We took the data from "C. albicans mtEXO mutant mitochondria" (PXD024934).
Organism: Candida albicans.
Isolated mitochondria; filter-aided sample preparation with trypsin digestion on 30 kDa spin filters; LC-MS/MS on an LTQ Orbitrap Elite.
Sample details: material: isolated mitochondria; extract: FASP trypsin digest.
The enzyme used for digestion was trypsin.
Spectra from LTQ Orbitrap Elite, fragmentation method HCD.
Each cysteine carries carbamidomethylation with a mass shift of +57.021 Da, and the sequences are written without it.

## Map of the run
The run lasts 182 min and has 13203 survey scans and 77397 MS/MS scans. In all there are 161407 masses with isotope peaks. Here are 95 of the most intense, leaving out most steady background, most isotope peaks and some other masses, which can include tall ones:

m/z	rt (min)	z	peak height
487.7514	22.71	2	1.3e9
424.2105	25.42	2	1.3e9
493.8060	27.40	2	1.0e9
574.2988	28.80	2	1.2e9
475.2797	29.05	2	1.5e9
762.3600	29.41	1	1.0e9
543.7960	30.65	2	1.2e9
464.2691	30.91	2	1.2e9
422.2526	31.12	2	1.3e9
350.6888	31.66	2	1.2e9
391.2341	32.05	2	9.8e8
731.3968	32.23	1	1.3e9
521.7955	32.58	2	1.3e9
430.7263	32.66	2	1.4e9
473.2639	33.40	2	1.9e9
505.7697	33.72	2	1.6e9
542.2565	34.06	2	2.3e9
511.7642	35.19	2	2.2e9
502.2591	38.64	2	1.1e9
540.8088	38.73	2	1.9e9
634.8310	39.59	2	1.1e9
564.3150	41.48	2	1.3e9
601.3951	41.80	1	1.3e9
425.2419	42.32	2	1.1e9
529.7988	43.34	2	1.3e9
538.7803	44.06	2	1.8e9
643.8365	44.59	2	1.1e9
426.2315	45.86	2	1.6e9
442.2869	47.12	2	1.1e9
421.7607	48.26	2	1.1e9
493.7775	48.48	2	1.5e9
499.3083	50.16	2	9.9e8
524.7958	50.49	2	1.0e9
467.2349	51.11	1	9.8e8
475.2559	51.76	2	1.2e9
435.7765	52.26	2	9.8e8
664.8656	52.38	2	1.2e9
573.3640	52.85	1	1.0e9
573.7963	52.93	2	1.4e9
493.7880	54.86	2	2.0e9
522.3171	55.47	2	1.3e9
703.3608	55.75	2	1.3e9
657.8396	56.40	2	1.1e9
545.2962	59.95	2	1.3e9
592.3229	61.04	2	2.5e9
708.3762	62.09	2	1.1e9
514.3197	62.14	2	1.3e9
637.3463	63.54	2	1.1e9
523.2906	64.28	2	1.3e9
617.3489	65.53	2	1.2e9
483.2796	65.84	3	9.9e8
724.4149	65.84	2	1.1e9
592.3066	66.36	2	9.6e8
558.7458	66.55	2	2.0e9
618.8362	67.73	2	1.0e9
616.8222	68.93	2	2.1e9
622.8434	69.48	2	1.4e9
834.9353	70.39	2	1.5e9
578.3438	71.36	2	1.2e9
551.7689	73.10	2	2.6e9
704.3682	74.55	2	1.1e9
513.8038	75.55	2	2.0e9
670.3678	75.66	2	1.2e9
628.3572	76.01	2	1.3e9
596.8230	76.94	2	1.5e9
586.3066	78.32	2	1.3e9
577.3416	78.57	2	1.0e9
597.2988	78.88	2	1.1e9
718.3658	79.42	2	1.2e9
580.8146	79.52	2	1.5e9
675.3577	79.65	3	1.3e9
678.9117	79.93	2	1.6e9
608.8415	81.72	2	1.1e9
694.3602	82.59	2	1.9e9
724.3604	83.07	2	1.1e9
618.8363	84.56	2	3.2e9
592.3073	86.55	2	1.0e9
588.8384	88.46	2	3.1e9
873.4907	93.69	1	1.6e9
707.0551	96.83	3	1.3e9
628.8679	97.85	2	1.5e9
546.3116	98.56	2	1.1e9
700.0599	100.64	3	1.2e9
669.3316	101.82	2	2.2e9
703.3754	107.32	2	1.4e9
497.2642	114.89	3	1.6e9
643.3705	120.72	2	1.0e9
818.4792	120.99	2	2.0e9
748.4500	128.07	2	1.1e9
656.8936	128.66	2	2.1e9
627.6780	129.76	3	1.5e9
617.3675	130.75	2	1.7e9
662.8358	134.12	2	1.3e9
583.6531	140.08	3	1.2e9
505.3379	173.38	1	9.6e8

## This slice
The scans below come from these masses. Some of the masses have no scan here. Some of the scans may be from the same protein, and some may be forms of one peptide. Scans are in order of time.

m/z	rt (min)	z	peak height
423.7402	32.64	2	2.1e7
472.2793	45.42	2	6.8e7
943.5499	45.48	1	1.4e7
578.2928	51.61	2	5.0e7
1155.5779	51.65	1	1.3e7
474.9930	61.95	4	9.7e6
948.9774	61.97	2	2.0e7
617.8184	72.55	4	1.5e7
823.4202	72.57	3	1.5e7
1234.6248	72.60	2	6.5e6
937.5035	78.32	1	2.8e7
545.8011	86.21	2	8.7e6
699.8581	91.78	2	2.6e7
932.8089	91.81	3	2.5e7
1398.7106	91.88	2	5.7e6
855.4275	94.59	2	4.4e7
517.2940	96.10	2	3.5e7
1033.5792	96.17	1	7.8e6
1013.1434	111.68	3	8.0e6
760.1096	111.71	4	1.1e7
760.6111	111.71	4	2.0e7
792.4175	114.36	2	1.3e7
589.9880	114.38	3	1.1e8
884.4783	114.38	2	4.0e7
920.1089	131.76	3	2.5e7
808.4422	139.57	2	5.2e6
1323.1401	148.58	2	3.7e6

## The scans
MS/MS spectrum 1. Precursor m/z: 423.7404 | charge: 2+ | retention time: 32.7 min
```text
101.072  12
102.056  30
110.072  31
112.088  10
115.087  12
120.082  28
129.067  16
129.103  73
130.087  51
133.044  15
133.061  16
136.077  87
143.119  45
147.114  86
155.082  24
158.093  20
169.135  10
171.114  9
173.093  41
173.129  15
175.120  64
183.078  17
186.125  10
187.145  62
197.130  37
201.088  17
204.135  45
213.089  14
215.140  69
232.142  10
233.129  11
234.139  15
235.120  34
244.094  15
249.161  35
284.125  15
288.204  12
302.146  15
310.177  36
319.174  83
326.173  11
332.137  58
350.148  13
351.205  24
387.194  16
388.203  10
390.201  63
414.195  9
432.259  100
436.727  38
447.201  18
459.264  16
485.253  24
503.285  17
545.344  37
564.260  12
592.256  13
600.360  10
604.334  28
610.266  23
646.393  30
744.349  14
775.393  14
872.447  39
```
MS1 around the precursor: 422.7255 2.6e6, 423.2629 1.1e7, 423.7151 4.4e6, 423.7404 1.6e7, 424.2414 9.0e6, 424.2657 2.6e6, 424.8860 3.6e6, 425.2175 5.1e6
Ion assignments: 175.120 y1 +R, 232.142 y2 +G, 319.174 y3 +S, 432.259 y4 +I, 545.344 y5 +L, 646.393 y6 +T, 201.088 b2 +EA, 158.093 y1-NH3, 302.146 y3-NH3, 183.078 b2-H2O, 284.125 b3-H2O, 102.056 a1, 173.093 a2, 112.088 imm. R-NH3
ID: EATLISGR
Reliability: firm
Source protein: Transcriptional regulatory protein (CAALFM_C204160WA, Q5AHJ1)

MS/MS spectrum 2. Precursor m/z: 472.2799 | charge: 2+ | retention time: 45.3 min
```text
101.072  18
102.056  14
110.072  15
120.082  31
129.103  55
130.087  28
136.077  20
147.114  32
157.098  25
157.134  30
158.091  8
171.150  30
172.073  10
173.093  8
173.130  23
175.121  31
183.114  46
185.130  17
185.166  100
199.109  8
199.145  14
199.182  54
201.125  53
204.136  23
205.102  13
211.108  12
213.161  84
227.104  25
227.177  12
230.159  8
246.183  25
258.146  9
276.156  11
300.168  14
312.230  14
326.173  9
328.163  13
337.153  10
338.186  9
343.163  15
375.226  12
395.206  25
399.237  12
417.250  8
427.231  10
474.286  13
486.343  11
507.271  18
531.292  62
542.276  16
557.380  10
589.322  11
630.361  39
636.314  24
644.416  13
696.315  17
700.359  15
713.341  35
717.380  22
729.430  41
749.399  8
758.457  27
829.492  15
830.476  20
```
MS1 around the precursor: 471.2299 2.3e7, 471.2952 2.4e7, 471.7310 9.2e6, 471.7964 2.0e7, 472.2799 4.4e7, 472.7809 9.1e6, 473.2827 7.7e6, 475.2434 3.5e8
Ion assignments: 147.114 y1 +K, 276.156 y2 +E, 375.226 y3 +V, 589.322 y5 +DV, 717.380 y6 +Q, 227.177 b2 +IL, 129.103 y1-H2O, 130.087 y1-NH3, 258.146 y2-H2O, 700.359 y6-NH3, 199.182 a2, 101.072 imm. Q, 102.056 imm. E
ID: ILQDVVEK
Reliability: firm
Source protein: Band 7 domain-containing protein (SLP3, A0A1D8PTU3)

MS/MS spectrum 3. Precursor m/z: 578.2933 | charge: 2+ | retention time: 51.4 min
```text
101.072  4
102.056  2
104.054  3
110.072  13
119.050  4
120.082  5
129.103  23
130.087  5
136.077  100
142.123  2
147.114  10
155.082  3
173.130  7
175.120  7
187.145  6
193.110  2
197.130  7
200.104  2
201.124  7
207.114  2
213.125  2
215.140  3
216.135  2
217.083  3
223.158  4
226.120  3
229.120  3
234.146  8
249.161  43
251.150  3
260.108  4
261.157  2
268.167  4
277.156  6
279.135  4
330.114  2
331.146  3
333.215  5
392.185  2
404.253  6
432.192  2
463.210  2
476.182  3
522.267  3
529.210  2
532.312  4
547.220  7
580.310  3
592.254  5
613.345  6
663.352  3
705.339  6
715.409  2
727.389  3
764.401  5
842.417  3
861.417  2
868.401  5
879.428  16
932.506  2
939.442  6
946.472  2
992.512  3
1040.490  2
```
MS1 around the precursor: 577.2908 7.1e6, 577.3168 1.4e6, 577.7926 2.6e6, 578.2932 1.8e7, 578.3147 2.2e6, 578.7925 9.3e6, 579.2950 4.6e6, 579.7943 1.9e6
Ion assignments: 147.114 y1 +K, 234.146 y2 +S, 333.215 y3 +V, 404.253 y4 +A, 532.312 y5 +Q, 663.352 y6 +M, 764.401 y7 +T, 879.428 y8 +D, 992.512 y9 +L, 277.156 b2 +YL, 392.185 b3 +D, 129.103 y1-H2O, 130.087 y1-NH3, 216.135 y2-H2O, 861.417 y8-H2O, 249.161 a2, 200.104 int QA, 201.124 int LD-CO, 217.083 int DT, 229.120 int LD, 260.108 int MQ, 331.146 int MQA, 432.192 int TMQA, 476.182 int DTMQ, 101.072 imm. Q, 104.054 imm. M, 136.077 imm. Y
ID: YLDTMQAVSK
Reliability: firm
Source protein: Band 7 domain-containing protein (SLP3, A0A1D8PTU3)
Looks chimeric with: LTAYLEQCR (2+, m/z 577.29): 175.120 y1, 215.140 b2, 463.210 y3, 592.254 y4, 705.339 y5, 868.401 y6, 939.442 y7, 1040.490 y8

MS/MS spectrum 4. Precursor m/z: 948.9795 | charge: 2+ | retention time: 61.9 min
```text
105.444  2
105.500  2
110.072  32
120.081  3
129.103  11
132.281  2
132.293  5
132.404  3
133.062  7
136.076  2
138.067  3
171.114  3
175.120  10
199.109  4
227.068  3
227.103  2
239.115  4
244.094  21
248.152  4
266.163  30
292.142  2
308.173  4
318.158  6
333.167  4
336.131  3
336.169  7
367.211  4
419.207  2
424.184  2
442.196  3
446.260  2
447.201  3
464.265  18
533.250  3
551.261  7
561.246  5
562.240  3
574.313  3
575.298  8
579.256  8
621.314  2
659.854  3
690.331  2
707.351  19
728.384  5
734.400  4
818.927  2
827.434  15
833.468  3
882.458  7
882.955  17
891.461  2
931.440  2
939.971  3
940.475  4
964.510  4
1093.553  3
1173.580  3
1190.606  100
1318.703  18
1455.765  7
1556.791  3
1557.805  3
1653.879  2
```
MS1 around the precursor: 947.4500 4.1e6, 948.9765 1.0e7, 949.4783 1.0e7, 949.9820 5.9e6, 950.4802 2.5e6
Ion assignments: 175.120 y1 +R, 621.314 y5, 734.400 y6 +L, 833.468 y7 +V, 964.510 y8 +M, 1093.553 y9 +E, 1190.606 y10 +P, 1318.703 y11 +K, 659.854 y11 2+, 1455.765 y12 +H, 728.384 y12 2+, 827.434 y14 2+ +PT, 891.461 y15 2+ +Q, 244.094 b2 +DQ, 442.196 b4 +PT, 579.256 b5 +H, 707.351 b6 +K, 1173.580 y10-NH3, 818.927 y14-NH3 2+, 882.458 y15-H2O 2+, 882.955 y15-NH3 2+, 227.068 b2-NH3, 424.184 b4-H2O, 561.246 b5-H2O, 690.331 b6-NH3, 551.261 a5, 939.971 precursor-H2O 2+, 171.114 int PT-CO, 199.109 int PT, 227.103 int PE, 239.115 int TH, 266.163 int HK, 318.158 int PTH-H2O, 336.169 int PTH, 367.211 int THK, 447.201 int NNFA, 464.265 int PTHK, 110.072 imm. H, 120.081 imm. F, 940.475 precursor-H2O 2+ M+1
ID: DQPTHKPEMVLNNFAR
Reliability: firm
Source protein: Band 7 domain-containing protein (SLP3, A0A1D8PTU3)

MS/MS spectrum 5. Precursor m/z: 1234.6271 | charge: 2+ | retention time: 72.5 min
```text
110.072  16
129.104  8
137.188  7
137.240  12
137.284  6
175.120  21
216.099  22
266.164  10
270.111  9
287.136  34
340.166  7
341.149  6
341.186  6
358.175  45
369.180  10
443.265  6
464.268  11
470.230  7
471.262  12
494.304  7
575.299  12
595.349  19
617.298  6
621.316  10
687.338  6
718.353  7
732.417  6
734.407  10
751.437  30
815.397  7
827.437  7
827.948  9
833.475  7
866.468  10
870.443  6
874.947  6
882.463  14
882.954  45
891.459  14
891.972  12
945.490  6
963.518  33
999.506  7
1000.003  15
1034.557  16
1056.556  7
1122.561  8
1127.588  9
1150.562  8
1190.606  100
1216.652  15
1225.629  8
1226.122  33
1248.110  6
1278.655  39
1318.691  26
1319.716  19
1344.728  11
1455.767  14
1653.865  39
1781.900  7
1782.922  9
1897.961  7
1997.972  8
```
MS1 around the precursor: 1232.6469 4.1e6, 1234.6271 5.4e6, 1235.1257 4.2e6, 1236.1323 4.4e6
Compared with scan 4, the neutral mass is about 571.30 Da heavier. Shared peaks include scan 4's y5, y6, y7, y10, y11, y12, y14 2+ and y15 2+. Shifted by that mass: scan 4's b2 to 815.397 (b8 here), b5 to 1150.562 (b11 here), b6 to 1278.655 (b12 here).
Ion assignments: 175.120 y1 +R, 621.316 y5, 734.407 y6 +L, 833.475 y7 +V, 1190.606 y10 +PEM, 1318.691 y11 +K, 1455.767 y12 +H, 1653.865 y14 +PT, 827.437 y14 2+, 1781.900 y15 +Q, 891.459 y15 2+, 1997.972 y17 +TD, 999.506 y17 2+, 216.099 b2 +SQ, 287.136 b3 +A, 358.175 b4 +A, 471.262 b5 +I, 687.338 b7 +TD, 815.397 b8 +Q, 1150.562 b11 +PTH, 1278.655 b12 +K, 882.463 y15-H2O 2+, 882.954 y15-NH3 2+, 270.111 b3-NH3, 340.166 b4-H2O, 341.149 b4-NH3, 443.265 a5, 1122.561 a11, 1225.629 precursor-H2O 2+, 1226.122 precursor-NH3 2+, 266.164 int HK, 464.268 int PTHK, 110.072 imm. H, 1000.003 y17 2+ M+1
ID: SQAAITDQPTHKPEMVLNNFAR
Reliability: firm
Source protein: Band 7 domain-containing protein (SLP3, A0A1D8PTU3)

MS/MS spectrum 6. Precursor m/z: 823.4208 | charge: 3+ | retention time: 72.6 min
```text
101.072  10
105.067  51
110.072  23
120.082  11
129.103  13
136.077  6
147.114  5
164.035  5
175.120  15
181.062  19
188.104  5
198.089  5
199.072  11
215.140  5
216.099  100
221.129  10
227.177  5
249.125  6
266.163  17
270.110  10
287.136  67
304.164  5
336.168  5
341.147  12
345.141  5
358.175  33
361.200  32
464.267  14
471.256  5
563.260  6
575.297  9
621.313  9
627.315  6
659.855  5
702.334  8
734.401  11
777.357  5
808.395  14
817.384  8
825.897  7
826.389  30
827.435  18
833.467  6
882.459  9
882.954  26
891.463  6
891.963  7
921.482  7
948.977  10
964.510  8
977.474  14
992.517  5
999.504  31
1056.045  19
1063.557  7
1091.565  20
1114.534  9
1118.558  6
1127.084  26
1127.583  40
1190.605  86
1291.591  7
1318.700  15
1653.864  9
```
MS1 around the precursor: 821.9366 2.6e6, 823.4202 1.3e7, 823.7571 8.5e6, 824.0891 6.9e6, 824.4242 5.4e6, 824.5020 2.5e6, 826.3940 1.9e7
Same neutral mass as scan 5, in a different charge state and at about the same time. Recurring here: that scan's y6, y7, y10, y11, y14, y14 2+, y15 2+ and y17 2+.
Ion assignments: 175.120 y1 +R, 621.313 y5, 734.401 y6 +L, 833.467 y7 +V, 964.510 y8 +M, 1190.605 y10 +PE, 1318.700 y11 +K, 659.855 y11 2+, 1653.864 y14 +PTH, 827.435 y14 2+, 891.463 y15 2+ +Q, 948.977 y16 2+ +D, 999.504 y17 2+ +T, 1056.045 y18 2+ +I, 1091.565 y19 2+ +A, 1127.084 y20 2+ +A, 216.099 b2 +SQ, 287.136 b3 +A, 358.175 b4 +A, 471.256 b5 +I, 882.459 y15-H2O 2+, 882.954 y15-NH3 2+, 198.089 b2-H2O, 199.072 b2-NH3, 270.110 b3-NH3, 341.147 b4-NH3, 188.104 a2, 215.140 int IT, 266.163 int HK, 336.168 int PTH, 345.141 int TDQ, 464.267 int PTHK, 101.072 imm. Q, 110.072 imm. H, 120.082 imm. F, 891.963 y15 2+ M+1, 1127.583 y20 2+ M+1
ID: SQAAITDQPTHKPEMVLNNFAR
Reliability: firm
Source protein: Band 7 domain-containing protein (SLP3, A0A1D8PTU3)

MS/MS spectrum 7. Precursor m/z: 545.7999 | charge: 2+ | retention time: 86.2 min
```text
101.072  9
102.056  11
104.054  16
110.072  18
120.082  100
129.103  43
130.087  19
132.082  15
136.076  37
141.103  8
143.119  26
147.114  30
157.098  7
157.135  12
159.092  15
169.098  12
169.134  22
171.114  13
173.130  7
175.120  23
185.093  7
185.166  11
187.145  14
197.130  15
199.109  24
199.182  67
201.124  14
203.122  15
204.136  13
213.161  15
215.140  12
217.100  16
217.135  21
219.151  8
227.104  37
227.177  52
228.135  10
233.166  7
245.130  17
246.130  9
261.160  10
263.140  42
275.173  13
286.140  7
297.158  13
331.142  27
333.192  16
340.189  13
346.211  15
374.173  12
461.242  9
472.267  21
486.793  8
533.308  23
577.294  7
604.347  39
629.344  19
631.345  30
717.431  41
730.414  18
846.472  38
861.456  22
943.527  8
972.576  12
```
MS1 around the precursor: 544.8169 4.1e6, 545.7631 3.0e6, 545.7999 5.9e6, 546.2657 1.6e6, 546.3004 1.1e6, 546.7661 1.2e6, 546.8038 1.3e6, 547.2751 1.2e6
Ion assignments: 175.120 y1 +R, 333.192 y3 +AS, 533.308 y5 +SI, 604.347 y6 +A, 717.431 y7 +L, 846.472 y8 +E, 943.527 y9 +P, 472.267 y9 2+, 245.130 b2 +FP, 374.173 b3 +E, 217.135 a2, 340.189 int PEL, 102.056 imm. E, 120.082 imm. F
ID: FPELASIASR
Reliability: firm
Source protein: Hydrolase (NIT3, Q59WF0)

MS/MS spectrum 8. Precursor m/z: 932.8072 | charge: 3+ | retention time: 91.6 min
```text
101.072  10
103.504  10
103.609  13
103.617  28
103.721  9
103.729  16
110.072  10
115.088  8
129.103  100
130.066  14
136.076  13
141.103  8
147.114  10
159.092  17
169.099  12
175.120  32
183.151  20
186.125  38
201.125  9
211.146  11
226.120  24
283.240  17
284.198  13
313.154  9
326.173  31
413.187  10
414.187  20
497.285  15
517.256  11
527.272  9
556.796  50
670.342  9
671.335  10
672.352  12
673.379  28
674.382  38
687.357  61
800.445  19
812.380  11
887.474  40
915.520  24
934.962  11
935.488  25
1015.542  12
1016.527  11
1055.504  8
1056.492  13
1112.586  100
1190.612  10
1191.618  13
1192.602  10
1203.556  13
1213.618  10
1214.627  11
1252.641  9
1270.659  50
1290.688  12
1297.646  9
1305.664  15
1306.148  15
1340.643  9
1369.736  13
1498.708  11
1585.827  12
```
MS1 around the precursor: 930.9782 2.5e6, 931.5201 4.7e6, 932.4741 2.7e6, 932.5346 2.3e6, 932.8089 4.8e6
Ion assignments: 175.120 y1 +R, 517.256 y4 +NNN, 687.357 y6 +GI, 800.445 y7 +I, 887.474 y8 +S, 1015.542 y9 +Q, 1112.586 y10 +P, 556.796 y10 2+, 1213.618 y11 +T, 1270.659 y12 +G, 1369.736 y13 +V, 1305.664 y23 2+, 186.125 b2 +GK, 670.342 y6-NH3, 1252.641 y12-H2O, 169.099 b2-NH3, 284.198 int IGI, 313.154 int PQS, 326.173 int PLD, 101.072 imm. Q, 159.092 imm. W, 1214.627 y11 M+1
ID: GKPLDLEEDKDWVGTPQSIGINNNR as its M+1 isotope
Reliability: good
Source protein: Band 7 domain-containing protein (SLP3, A0A1D8PTU3)

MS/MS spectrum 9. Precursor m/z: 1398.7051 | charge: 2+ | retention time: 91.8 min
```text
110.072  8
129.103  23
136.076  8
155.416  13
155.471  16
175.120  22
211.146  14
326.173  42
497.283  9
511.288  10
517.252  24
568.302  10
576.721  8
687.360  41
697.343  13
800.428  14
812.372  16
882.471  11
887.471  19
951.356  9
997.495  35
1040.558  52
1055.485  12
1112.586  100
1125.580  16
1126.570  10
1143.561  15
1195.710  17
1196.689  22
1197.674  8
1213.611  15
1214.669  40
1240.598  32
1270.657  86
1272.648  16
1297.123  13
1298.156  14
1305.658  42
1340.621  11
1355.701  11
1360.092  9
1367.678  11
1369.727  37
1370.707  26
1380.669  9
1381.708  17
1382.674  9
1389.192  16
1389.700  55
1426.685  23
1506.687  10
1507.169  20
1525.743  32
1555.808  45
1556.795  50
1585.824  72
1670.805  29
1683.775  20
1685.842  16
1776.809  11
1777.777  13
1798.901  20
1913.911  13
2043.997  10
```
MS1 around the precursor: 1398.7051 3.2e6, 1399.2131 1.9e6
Ion assignments: 175.120 y1 +R, 517.252 y4 +NNN, 687.360 y6 +GI, 800.428 y7 +I, 887.471 y8 +S, 1112.586 y10 +PQ, 1213.611 y11 +T, 1270.657 y12 +G, 1369.727 y13 +V, 1555.808 y14 +W, 1670.805 y15 +D, 1798.901 y16 +K, 1913.911 y17 +D, 1305.658 y23 2+, 511.288 b5, 882.471 b8 +LEE, 997.495 b9 +D, 1125.580 b10 +K, 1240.598 b11 +D, 1426.685 b12 +W, 1525.743 b13 +V, 1297.123 y23-NH3 2+, 1389.192 precursor-H2O 2+, 1389.700 precursor-NH3 2+, 211.146 int PL, 326.173 int PLD, 568.302 int PLDLE, 697.343 int PLDLEE
ID: GKPLDLEEDKDWVGTPQSIGINNNR as its M+1 isotope
Reliability: firm
Source protein: Band 7 domain-containing protein (SLP3, A0A1D8PTU3)

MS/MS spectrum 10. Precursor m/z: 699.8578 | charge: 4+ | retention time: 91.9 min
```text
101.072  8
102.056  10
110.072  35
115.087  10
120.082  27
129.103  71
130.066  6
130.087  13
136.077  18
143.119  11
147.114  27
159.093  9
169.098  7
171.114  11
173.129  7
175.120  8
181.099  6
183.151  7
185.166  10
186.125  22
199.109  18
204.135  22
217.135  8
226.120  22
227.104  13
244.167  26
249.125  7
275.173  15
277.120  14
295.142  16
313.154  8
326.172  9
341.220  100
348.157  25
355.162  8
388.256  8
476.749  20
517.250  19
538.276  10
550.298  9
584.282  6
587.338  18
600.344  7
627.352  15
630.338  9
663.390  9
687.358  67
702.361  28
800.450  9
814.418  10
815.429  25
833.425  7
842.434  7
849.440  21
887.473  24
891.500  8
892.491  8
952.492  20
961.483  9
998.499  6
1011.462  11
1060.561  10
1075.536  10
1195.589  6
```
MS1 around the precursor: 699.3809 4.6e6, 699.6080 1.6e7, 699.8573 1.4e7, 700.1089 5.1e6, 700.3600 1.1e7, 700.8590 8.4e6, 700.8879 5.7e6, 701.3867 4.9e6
Ion assignments: 175.120 y1 +R, 517.250 y4 +NNN, 630.338 y5 +I, 687.358 y6 +G, 800.450 y7 +I, 887.473 y8 +S, 186.125 b2 +GK, 842.434 b15 2+, 998.499 b18 2+ +PQS, 169.098 b2-NH3, 833.425 b15-H2O 2+, 101.072 imm. Q, 102.056 imm. E, 159.093 imm. W
ID: GKPLDLEEDKDWVGTPQSIGINNNR as its M+1 isotope
Reliability: good
Source protein: Band 7 domain-containing protein (SLP3, A0A1D8PTU3)

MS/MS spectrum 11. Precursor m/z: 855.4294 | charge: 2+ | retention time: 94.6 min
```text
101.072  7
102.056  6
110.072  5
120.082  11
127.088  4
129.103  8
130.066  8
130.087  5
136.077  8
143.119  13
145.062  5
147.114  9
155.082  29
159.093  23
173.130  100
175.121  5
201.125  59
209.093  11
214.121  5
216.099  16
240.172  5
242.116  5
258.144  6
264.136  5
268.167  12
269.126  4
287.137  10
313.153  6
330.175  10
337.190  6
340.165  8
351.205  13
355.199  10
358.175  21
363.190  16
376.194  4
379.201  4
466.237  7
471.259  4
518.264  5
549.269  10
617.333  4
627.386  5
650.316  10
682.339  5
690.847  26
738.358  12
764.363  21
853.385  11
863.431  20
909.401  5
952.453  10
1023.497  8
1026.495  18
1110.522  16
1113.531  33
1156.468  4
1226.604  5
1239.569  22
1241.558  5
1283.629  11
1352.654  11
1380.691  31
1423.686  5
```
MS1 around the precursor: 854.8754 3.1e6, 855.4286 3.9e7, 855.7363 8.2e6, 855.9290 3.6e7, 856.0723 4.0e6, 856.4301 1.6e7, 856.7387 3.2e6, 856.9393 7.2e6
Ion assignments: 147.114 y1 +K, 363.190 y3 +SE, 549.269 y4 +W, 650.316 y5 +T, 764.363 y6 +N, 863.431 y7 +V, 1026.495 y8 +Y, 1113.531 y9 +S, 1226.604 y10 +L, 1283.629 y11 +G, 1380.691 y12 +P, 690.847 y12 2+, 201.125 b2 +TV, 129.103 y1-H2O, 130.087 y1-NH3, 258.144 y2-H2O, 682.339 y12-NH3 2+, 466.237 b5-H2O, 173.130 a2, 127.088 int PG-CO, 155.082 int PG, 214.121 int VN, 216.099 int NT, 268.167 int PGL, 355.199 int PGLS, 518.264 int PGLSY, 617.333 int PGLSYV, 102.056 imm. E, 136.077 imm. Y, 159.093 imm. W
ID: TVEPGLSYVNTWSEK
Reliability: firm
Source protein: Band 7 domain-containing protein (SLP3, A0A1D8PTU3)

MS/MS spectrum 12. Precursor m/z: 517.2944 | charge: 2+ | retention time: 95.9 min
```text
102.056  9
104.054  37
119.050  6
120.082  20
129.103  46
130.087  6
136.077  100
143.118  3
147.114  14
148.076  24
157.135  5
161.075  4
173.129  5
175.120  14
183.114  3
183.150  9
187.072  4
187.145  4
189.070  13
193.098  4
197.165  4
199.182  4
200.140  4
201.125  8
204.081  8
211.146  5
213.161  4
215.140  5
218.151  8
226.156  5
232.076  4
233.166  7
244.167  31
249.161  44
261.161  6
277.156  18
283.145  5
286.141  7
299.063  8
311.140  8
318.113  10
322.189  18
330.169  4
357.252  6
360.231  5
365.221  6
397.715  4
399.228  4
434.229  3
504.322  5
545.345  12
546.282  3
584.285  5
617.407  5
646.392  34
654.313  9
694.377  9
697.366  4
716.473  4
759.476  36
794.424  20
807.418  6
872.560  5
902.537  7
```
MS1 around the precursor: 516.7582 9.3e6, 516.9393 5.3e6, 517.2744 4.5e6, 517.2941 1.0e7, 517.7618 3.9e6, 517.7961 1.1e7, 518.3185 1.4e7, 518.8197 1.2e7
Ion assignments: 147.114 y1 +K, 244.167 y2 +P, 357.252 y3 +L, 504.322 y4 +F, 617.407 y5 +I, 716.473 y6 +V, 902.537 y8 +GE, 189.070 b2 +MG, 318.113 b3 +E, 129.103 y1-H2O, 130.087 y1-NH3, 226.156 y2-H2O, 161.075 a2, 286.141 int GEV, 360.231 int VIF, 399.228 int GEVI, 102.056 imm. E, 104.054 imm. M, 120.082 imm. F
ID: MGEVIFLPK
Reliability: firm
Source protein: Transcriptional regulatory protein (CAALFM_C204160WA, Q5AHJ1)

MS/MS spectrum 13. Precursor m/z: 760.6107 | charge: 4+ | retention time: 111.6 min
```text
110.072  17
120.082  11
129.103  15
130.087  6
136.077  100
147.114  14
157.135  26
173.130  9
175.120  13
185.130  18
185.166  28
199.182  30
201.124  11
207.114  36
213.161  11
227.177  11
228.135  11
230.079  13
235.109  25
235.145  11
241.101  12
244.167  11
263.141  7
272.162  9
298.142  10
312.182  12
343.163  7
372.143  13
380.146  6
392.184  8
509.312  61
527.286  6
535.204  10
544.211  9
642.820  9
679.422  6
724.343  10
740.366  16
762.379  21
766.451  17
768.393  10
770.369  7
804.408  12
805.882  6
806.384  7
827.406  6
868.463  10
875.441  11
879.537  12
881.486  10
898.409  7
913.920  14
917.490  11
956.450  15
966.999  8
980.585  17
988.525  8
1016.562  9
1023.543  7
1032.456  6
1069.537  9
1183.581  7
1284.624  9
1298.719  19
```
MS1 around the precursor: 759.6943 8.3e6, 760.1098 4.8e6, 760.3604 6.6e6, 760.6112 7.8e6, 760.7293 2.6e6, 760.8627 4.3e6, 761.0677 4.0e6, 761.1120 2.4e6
Ion assignments: 175.120 y1 +R, 827.406 y6, 956.450 y7 +E, 1069.537 y8 +I, 1183.581 y9 +N, 1284.624 y10 +T, 642.820 y10 2+, 724.343 y11 2+ +Y, 805.882 y12 2+ +Y, 913.920 y14 2+ +TD, 185.130 b2 +AL, 527.286 b5 +DNL, 770.369 b7 +DQ, 157.135 a2, 272.162 a3, 343.163 int LDN, 380.146 int TDY, 110.072 imm. H, 136.077 imm. Y, 806.384 y12 2+ M+1
ID: ALDNLDQINDVTDYYTNIEEEHKER as its M+2 isotope
Reliability: good
Source protein: Transcriptional regulatory protein (CAALFM_C204160WA, Q5AHJ1)

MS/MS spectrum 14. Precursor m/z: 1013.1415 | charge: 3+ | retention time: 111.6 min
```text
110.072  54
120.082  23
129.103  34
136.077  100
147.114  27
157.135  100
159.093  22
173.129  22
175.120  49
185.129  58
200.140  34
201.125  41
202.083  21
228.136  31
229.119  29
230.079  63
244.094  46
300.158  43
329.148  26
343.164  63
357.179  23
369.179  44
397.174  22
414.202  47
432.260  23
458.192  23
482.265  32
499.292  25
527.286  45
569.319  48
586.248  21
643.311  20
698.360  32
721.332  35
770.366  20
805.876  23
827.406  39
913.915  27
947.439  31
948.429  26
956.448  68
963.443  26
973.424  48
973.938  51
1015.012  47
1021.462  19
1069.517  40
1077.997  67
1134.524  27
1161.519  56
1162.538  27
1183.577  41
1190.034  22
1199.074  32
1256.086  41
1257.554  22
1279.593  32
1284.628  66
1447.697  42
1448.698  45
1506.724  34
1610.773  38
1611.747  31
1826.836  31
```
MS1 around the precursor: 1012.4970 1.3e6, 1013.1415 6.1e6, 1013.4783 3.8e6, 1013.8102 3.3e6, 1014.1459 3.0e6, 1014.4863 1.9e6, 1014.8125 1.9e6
Ion assignments: 175.120 y1 +R, 432.260 y3 +KE, 569.319 y4 +H, 698.360 y5 +E, 827.406 y6 +E, 956.448 y7 +E, 1069.517 y8 +I, 1183.577 y9 +N, 1284.628 y10 +T, 1447.697 y11 +Y, 1610.773 y12 +Y, 805.876 y12 2+, 1826.836 y14 +TD, 913.915 y14 2+, 963.443 y15 2+ +V, 1077.997 y17 2+ +ND, 1134.524 y18 2+ +I, 1256.086 y20 2+ +DQ, 185.129 b2 +AL, 300.158 b3 +D, 414.202 b4 +N, 527.286 b5 +L, 770.366 b7 +DQ, 1190.034 y19-NH3 2+, 397.174 b4-NH3, 157.135 a2, 499.292 a5, 173.129 int VT-CO, 200.140 int NL-CO, 201.125 int VT, 202.083 int DN-CO, 228.136 int NL, 229.119 int LD, 230.079 int DN, 244.094 int DQ, 329.148 int NDV, 343.164 int LDN, 357.179 int LDQ, 458.192 int DNLD, 110.072 imm. H, 136.077 imm. Y, 1448.698 y11 M+1
ID: ALDNLDQINDVTDYYTNIEEEHKER
Reliability: firm
Source protein: Transcriptional regulatory protein (CAALFM_C204160WA, Q5AHJ1)

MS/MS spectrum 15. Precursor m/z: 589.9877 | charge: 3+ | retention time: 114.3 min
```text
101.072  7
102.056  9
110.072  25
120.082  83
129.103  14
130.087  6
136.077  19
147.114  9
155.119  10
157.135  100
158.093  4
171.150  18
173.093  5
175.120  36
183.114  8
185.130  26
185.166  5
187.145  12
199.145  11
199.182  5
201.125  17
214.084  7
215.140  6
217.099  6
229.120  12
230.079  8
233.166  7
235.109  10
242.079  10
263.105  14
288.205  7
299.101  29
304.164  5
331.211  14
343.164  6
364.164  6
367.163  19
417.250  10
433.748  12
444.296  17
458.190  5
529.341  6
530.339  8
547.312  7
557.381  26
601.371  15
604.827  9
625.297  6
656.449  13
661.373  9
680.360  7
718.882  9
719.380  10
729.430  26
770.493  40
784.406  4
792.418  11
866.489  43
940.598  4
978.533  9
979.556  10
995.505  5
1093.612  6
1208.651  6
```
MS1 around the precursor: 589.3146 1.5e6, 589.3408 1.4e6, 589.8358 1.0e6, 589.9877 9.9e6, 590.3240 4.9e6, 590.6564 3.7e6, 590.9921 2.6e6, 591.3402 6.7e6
Ion assignments: 175.120 y1 +R, 304.164 y2 +E, 417.250 y3 +I, 530.339 y4 +I, 601.371 y5 +A, 729.430 y6 +Q, 866.489 y7 +H, 433.748 y7 2+, 1093.612 y9 +NI, 547.312 y9 2+, 1208.651 y10 +D, 604.827 y10 2+, 661.373 y11 2+ +I, 718.882 y12 2+ +D, 792.418 y13 2+ +F, 185.130 b2 +AI, 158.093 y1-NH3, 157.135 a2, 201.125 int DI-CO, 229.120 int DI, 230.079 int DN, 235.109 int FD-CO, 263.105 int FD, 343.164 int IDN, 458.190 int DIDN, 101.072 imm. Q, 102.056 imm. E, 110.072 imm. H, 120.082 imm. F, 719.380 y12 2+ M+1
ID: AIFDIDNIHQAIIER
Reliability: firm
Source protein: Band 7 domain-containing protein (SLP3, A0A1D8PTU3)

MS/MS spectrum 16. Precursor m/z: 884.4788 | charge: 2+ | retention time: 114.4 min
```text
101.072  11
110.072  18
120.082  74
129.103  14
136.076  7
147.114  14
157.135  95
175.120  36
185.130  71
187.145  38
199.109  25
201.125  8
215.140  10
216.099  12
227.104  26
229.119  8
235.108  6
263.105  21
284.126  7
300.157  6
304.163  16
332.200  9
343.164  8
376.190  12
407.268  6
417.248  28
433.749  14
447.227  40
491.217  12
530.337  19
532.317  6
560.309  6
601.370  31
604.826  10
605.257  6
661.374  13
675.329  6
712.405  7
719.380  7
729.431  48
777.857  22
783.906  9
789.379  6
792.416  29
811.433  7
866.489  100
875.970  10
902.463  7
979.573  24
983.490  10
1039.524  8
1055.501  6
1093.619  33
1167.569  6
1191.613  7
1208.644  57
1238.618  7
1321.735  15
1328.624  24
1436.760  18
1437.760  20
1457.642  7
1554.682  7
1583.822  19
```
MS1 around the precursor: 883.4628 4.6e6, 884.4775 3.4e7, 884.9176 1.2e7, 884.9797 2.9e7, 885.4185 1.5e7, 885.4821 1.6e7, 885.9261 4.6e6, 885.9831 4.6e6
The same neutral mass as scan 15, in a different charge state and at about the same time. The peaks in common include that scan's y6, y7, y7 2+, y9, y10, y10 2+, y11 2+ and y13 2+.
Ion assignments: 175.120 y1 +R, 304.163 y2 +E, 417.248 y3 +I, 530.337 y4 +I, 601.370 y5 +A, 729.431 y6 +Q, 866.489 y7 +H, 433.749 y7 2+, 979.573 y8 +I, 1093.619 y9 +N, 1208.644 y10 +D, 604.826 y10 2+, 1321.735 y11 +I, 661.374 y11 2+, 1436.760 y12 +D, 1583.822 y13 +F, 792.416 y13 2+, 185.130 b2 +AI, 332.200 b3 +F, 447.227 b4 +D, 560.309 b5 +I, 675.329 b6 +D, 789.379 b7 +N, 902.463 b8 +I, 1039.524 b9 +H, 1238.618 b11 +QA, 712.405 y6-NH3, 1191.613 y10-NH3, 783.906 y13-NH3 2+, 157.135 a2, 532.317 a5, 875.970 precursor-NH3 2+, 201.125 int DI-CO, 229.119 int DI, 235.108 int FD-CO, 263.105 int FD, 343.164 int IDN, 376.190 int IFD, 491.217 int FDID, 101.072 imm. Q, 110.072 imm. H, 120.082 imm. F, 1437.760 y12 M+1
ID: AIFDIDNIHQAIIER
Reliability: firm
Source protein: Band 7 domain-containing protein (SLP3, A0A1D8PTU3)

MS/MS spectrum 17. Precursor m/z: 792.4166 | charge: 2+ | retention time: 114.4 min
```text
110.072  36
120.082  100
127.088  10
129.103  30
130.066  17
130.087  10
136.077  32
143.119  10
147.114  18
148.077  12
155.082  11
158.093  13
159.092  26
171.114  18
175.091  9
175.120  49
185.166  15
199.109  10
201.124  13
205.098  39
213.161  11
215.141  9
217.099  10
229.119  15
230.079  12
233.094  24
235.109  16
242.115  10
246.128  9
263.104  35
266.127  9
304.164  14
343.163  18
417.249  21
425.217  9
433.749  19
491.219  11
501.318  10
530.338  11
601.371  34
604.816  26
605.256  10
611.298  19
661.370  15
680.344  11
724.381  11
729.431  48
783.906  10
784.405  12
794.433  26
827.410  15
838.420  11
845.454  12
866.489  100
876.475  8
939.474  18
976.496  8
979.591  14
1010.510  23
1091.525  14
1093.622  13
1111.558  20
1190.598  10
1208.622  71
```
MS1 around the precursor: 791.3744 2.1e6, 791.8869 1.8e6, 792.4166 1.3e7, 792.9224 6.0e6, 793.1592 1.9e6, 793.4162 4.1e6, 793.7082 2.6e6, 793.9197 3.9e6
Against scan 15, this peptide measures about 184.12 Da lighter. The two peak together, so the shorter may have broken off the longer in the ion source. Shared peaks include that scan's y3, y4, y5, y6, y7, y7 2+, y9 and y11 2+.
Ion assignments: 175.120 y1 +R, 304.164 y2 +E, 417.249 y3 +I, 530.338 y4 +I, 601.371 y5 +A, 729.431 y6 +Q, 866.489 y7 +H, 433.749 y7 2+, 1093.622 y9 +NI, 661.370 y11 2+ +ID, 263.104 b2 +FD, 491.219 b4 +ID, 605.256 b5 +N, 158.093 y1-NH3, 235.109 a2, 783.906 precursor-NH3 2+, 201.124 int DI-CO, 229.119 int DI, 230.079 int DN, 266.127 int HQ, 343.163 int IDN, 110.072 imm. H, 120.082 imm. F, 784.405 precursor-NH3 2+ M+1
ID: FDIDNIHQAIIER
Reliability: firm
Source protein: Band 7 domain-containing protein (SLP3, A0A1D8PTU3)

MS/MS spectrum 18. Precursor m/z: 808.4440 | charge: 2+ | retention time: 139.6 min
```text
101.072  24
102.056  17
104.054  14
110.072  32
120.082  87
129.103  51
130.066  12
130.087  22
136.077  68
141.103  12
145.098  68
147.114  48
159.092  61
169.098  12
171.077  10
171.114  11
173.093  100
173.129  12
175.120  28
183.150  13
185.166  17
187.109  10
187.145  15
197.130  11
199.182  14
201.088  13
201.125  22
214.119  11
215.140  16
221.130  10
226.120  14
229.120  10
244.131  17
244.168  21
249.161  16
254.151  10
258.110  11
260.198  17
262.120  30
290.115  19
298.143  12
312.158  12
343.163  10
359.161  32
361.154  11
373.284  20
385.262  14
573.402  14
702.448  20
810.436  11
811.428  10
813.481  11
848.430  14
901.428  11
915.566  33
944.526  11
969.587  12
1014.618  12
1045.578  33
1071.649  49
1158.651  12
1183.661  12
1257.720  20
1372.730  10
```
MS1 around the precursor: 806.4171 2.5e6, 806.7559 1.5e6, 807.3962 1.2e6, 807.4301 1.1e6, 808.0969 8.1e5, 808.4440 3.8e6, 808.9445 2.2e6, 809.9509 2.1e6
Ion assignments: 147.114 y1 +K, 260.198 y2 +I, 373.284 y3 +L, 573.402 y5 +SI, 702.448 y6 +E, 915.566 y8 +NV, 1014.618 y9 +V, 1071.649 y10 +G, 1257.720 y11 +W, 173.093 b2 +TA, 244.131 b3 +A, 359.161 b4 +D, 129.103 y1-H2O, 130.087 y1-NH3, 226.120 b3-H2O, 145.098 a2, 258.110 int AAD, 343.163 int NVE, 102.056 imm. E, 159.092 imm. W
ID: TAADWGVNVESILIK
Reliability: firm
Source protein: Band 7 domain-containing protein (SLP3, A0A1D8PTU3)

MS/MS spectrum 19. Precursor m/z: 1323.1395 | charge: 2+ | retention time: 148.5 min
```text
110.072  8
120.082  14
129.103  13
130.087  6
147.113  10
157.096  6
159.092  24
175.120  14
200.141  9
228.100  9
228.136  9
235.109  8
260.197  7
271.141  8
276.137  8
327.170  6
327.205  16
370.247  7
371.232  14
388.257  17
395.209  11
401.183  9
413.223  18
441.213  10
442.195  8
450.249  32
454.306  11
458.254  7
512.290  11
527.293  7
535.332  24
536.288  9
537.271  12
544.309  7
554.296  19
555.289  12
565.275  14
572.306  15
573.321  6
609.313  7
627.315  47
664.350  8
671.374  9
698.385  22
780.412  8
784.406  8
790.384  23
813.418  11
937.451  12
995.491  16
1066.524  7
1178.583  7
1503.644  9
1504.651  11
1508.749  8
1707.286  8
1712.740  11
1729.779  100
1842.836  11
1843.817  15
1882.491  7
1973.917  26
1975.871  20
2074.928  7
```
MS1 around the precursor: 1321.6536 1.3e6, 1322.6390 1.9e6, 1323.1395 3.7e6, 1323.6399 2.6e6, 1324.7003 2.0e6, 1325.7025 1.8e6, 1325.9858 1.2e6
Ion assignments: 175.120 y1 +R, 450.249 y3 +QF, 565.275 y4 +D, 664.350 y5 +V, 995.491 y8 +PYA, 1503.644 y12, 1729.779 y14 +PE, 1842.836 y15 +L, 1973.917 y16 +M, 572.306 b6, 671.374 b7 +V, 1712.740 y14-NH3, 228.100 b3-H2O, 327.170 b4-H2O, 441.213 b5-H2O, 442.195 b5-NH3, 554.296 b6-H2O, 784.406 b8-H2O, 544.309 a6, 271.141 int GVN, 327.205 int VNL, 120.082 imm. F, 1504.651 y12 M+1
ID: STGVNLVMLPECFNSPYAVDQFR as its M+1 isotope
Reliability: good
Source protein: Hydrolase (NIT3, Q59WF0)

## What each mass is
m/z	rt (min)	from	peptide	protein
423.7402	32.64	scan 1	EATLISGR	Transcriptional regulatory protein (Q5AHJ1)
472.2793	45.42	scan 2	ILQDVVEK	SLP3
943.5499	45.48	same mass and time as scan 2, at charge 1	ILQDVVEK	SLP3
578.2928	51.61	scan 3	YLDTMQAVSK	SLP3
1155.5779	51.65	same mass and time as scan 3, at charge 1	YLDTMQAVSK	SLP3
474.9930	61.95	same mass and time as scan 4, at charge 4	DQPTHKPEMVLNNFAR	SLP3
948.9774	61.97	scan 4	DQPTHKPEMVLNNFAR	SLP3
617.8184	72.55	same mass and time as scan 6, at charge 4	SQAAITDQPTHKPEMVLNNFAR	SLP3
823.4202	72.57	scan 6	SQAAITDQPTHKPEMVLNNFAR	SLP3
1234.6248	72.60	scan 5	SQAAITDQPTHKPEMVLNNFAR	SLP3
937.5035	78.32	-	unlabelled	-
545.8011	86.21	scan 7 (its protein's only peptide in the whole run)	FPELASIASR	NIT3 (rests on one peptide)
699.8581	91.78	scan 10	GKPLDLEEDKDWVGTPQSIGINNNR as its M+1 isotope	SLP3
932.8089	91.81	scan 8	GKPLDLEEDKDWVGTPQSIGINNNR as its M+1 isotope	SLP3
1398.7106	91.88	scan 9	GKPLDLEEDKDWVGTPQSIGINNNR as its M+1 isotope	SLP3
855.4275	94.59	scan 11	TVEPGLSYVNTWSEK	SLP3
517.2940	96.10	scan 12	MGEVIFLPK	Transcriptional regulatory protein (Q5AHJ1)
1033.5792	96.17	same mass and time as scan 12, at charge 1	MGEVIFLPK	Transcriptional regulatory protein (Q5AHJ1)
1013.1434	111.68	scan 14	ALDNLDQINDVTDYYTNIEEEHKER	Transcriptional regulatory protein (Q5AHJ1)
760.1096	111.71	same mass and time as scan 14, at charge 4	ALDNLDQINDVTDYYTNIEEEHKER	Transcriptional regulatory protein (Q5AHJ1)
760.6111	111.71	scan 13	ALDNLDQINDVTDYYTNIEEEHKER as its M+2 isotope	Transcriptional regulatory protein (Q5AHJ1)
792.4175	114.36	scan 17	FDIDNIHQAIIER	SLP3
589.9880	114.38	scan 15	AIFDIDNIHQAIIER	SLP3
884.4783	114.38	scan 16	AIFDIDNIHQAIIER	SLP3
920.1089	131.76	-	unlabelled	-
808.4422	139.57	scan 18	TAADWGVNVESILIK	SLP3
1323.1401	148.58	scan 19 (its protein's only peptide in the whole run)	STGVNLVMLPECFNSPYAVDQFR as its M+1 isotope	NIT3 (rests on one peptide)

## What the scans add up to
- Scans 1, 12, 13 and 14: 3 peptides of Transcriptional regulatory protein (CAALFM_C204160WA, Q5AHJ1). These scans cover residues 48-55, 157-165 and 255-279 of its 285 residues.
- Scans 2, 3, 4, 5, 6, 8, 9, 10, 11, 15, 16, 17 and 18: 9 peptides of Band 7 domain-containing protein (SLP3, A0A1D8PTU3). These scans cover residues 20-41, 96-110, 152-166, 179-186, 201-215, 271-280 and 312-336 of its 350 residues.
- Scans 7 and 19: 2 peptides of Hydrolase (NIT3, Q59WF0). These scans cover residues 45-67 and 173-182 of its 301 residues.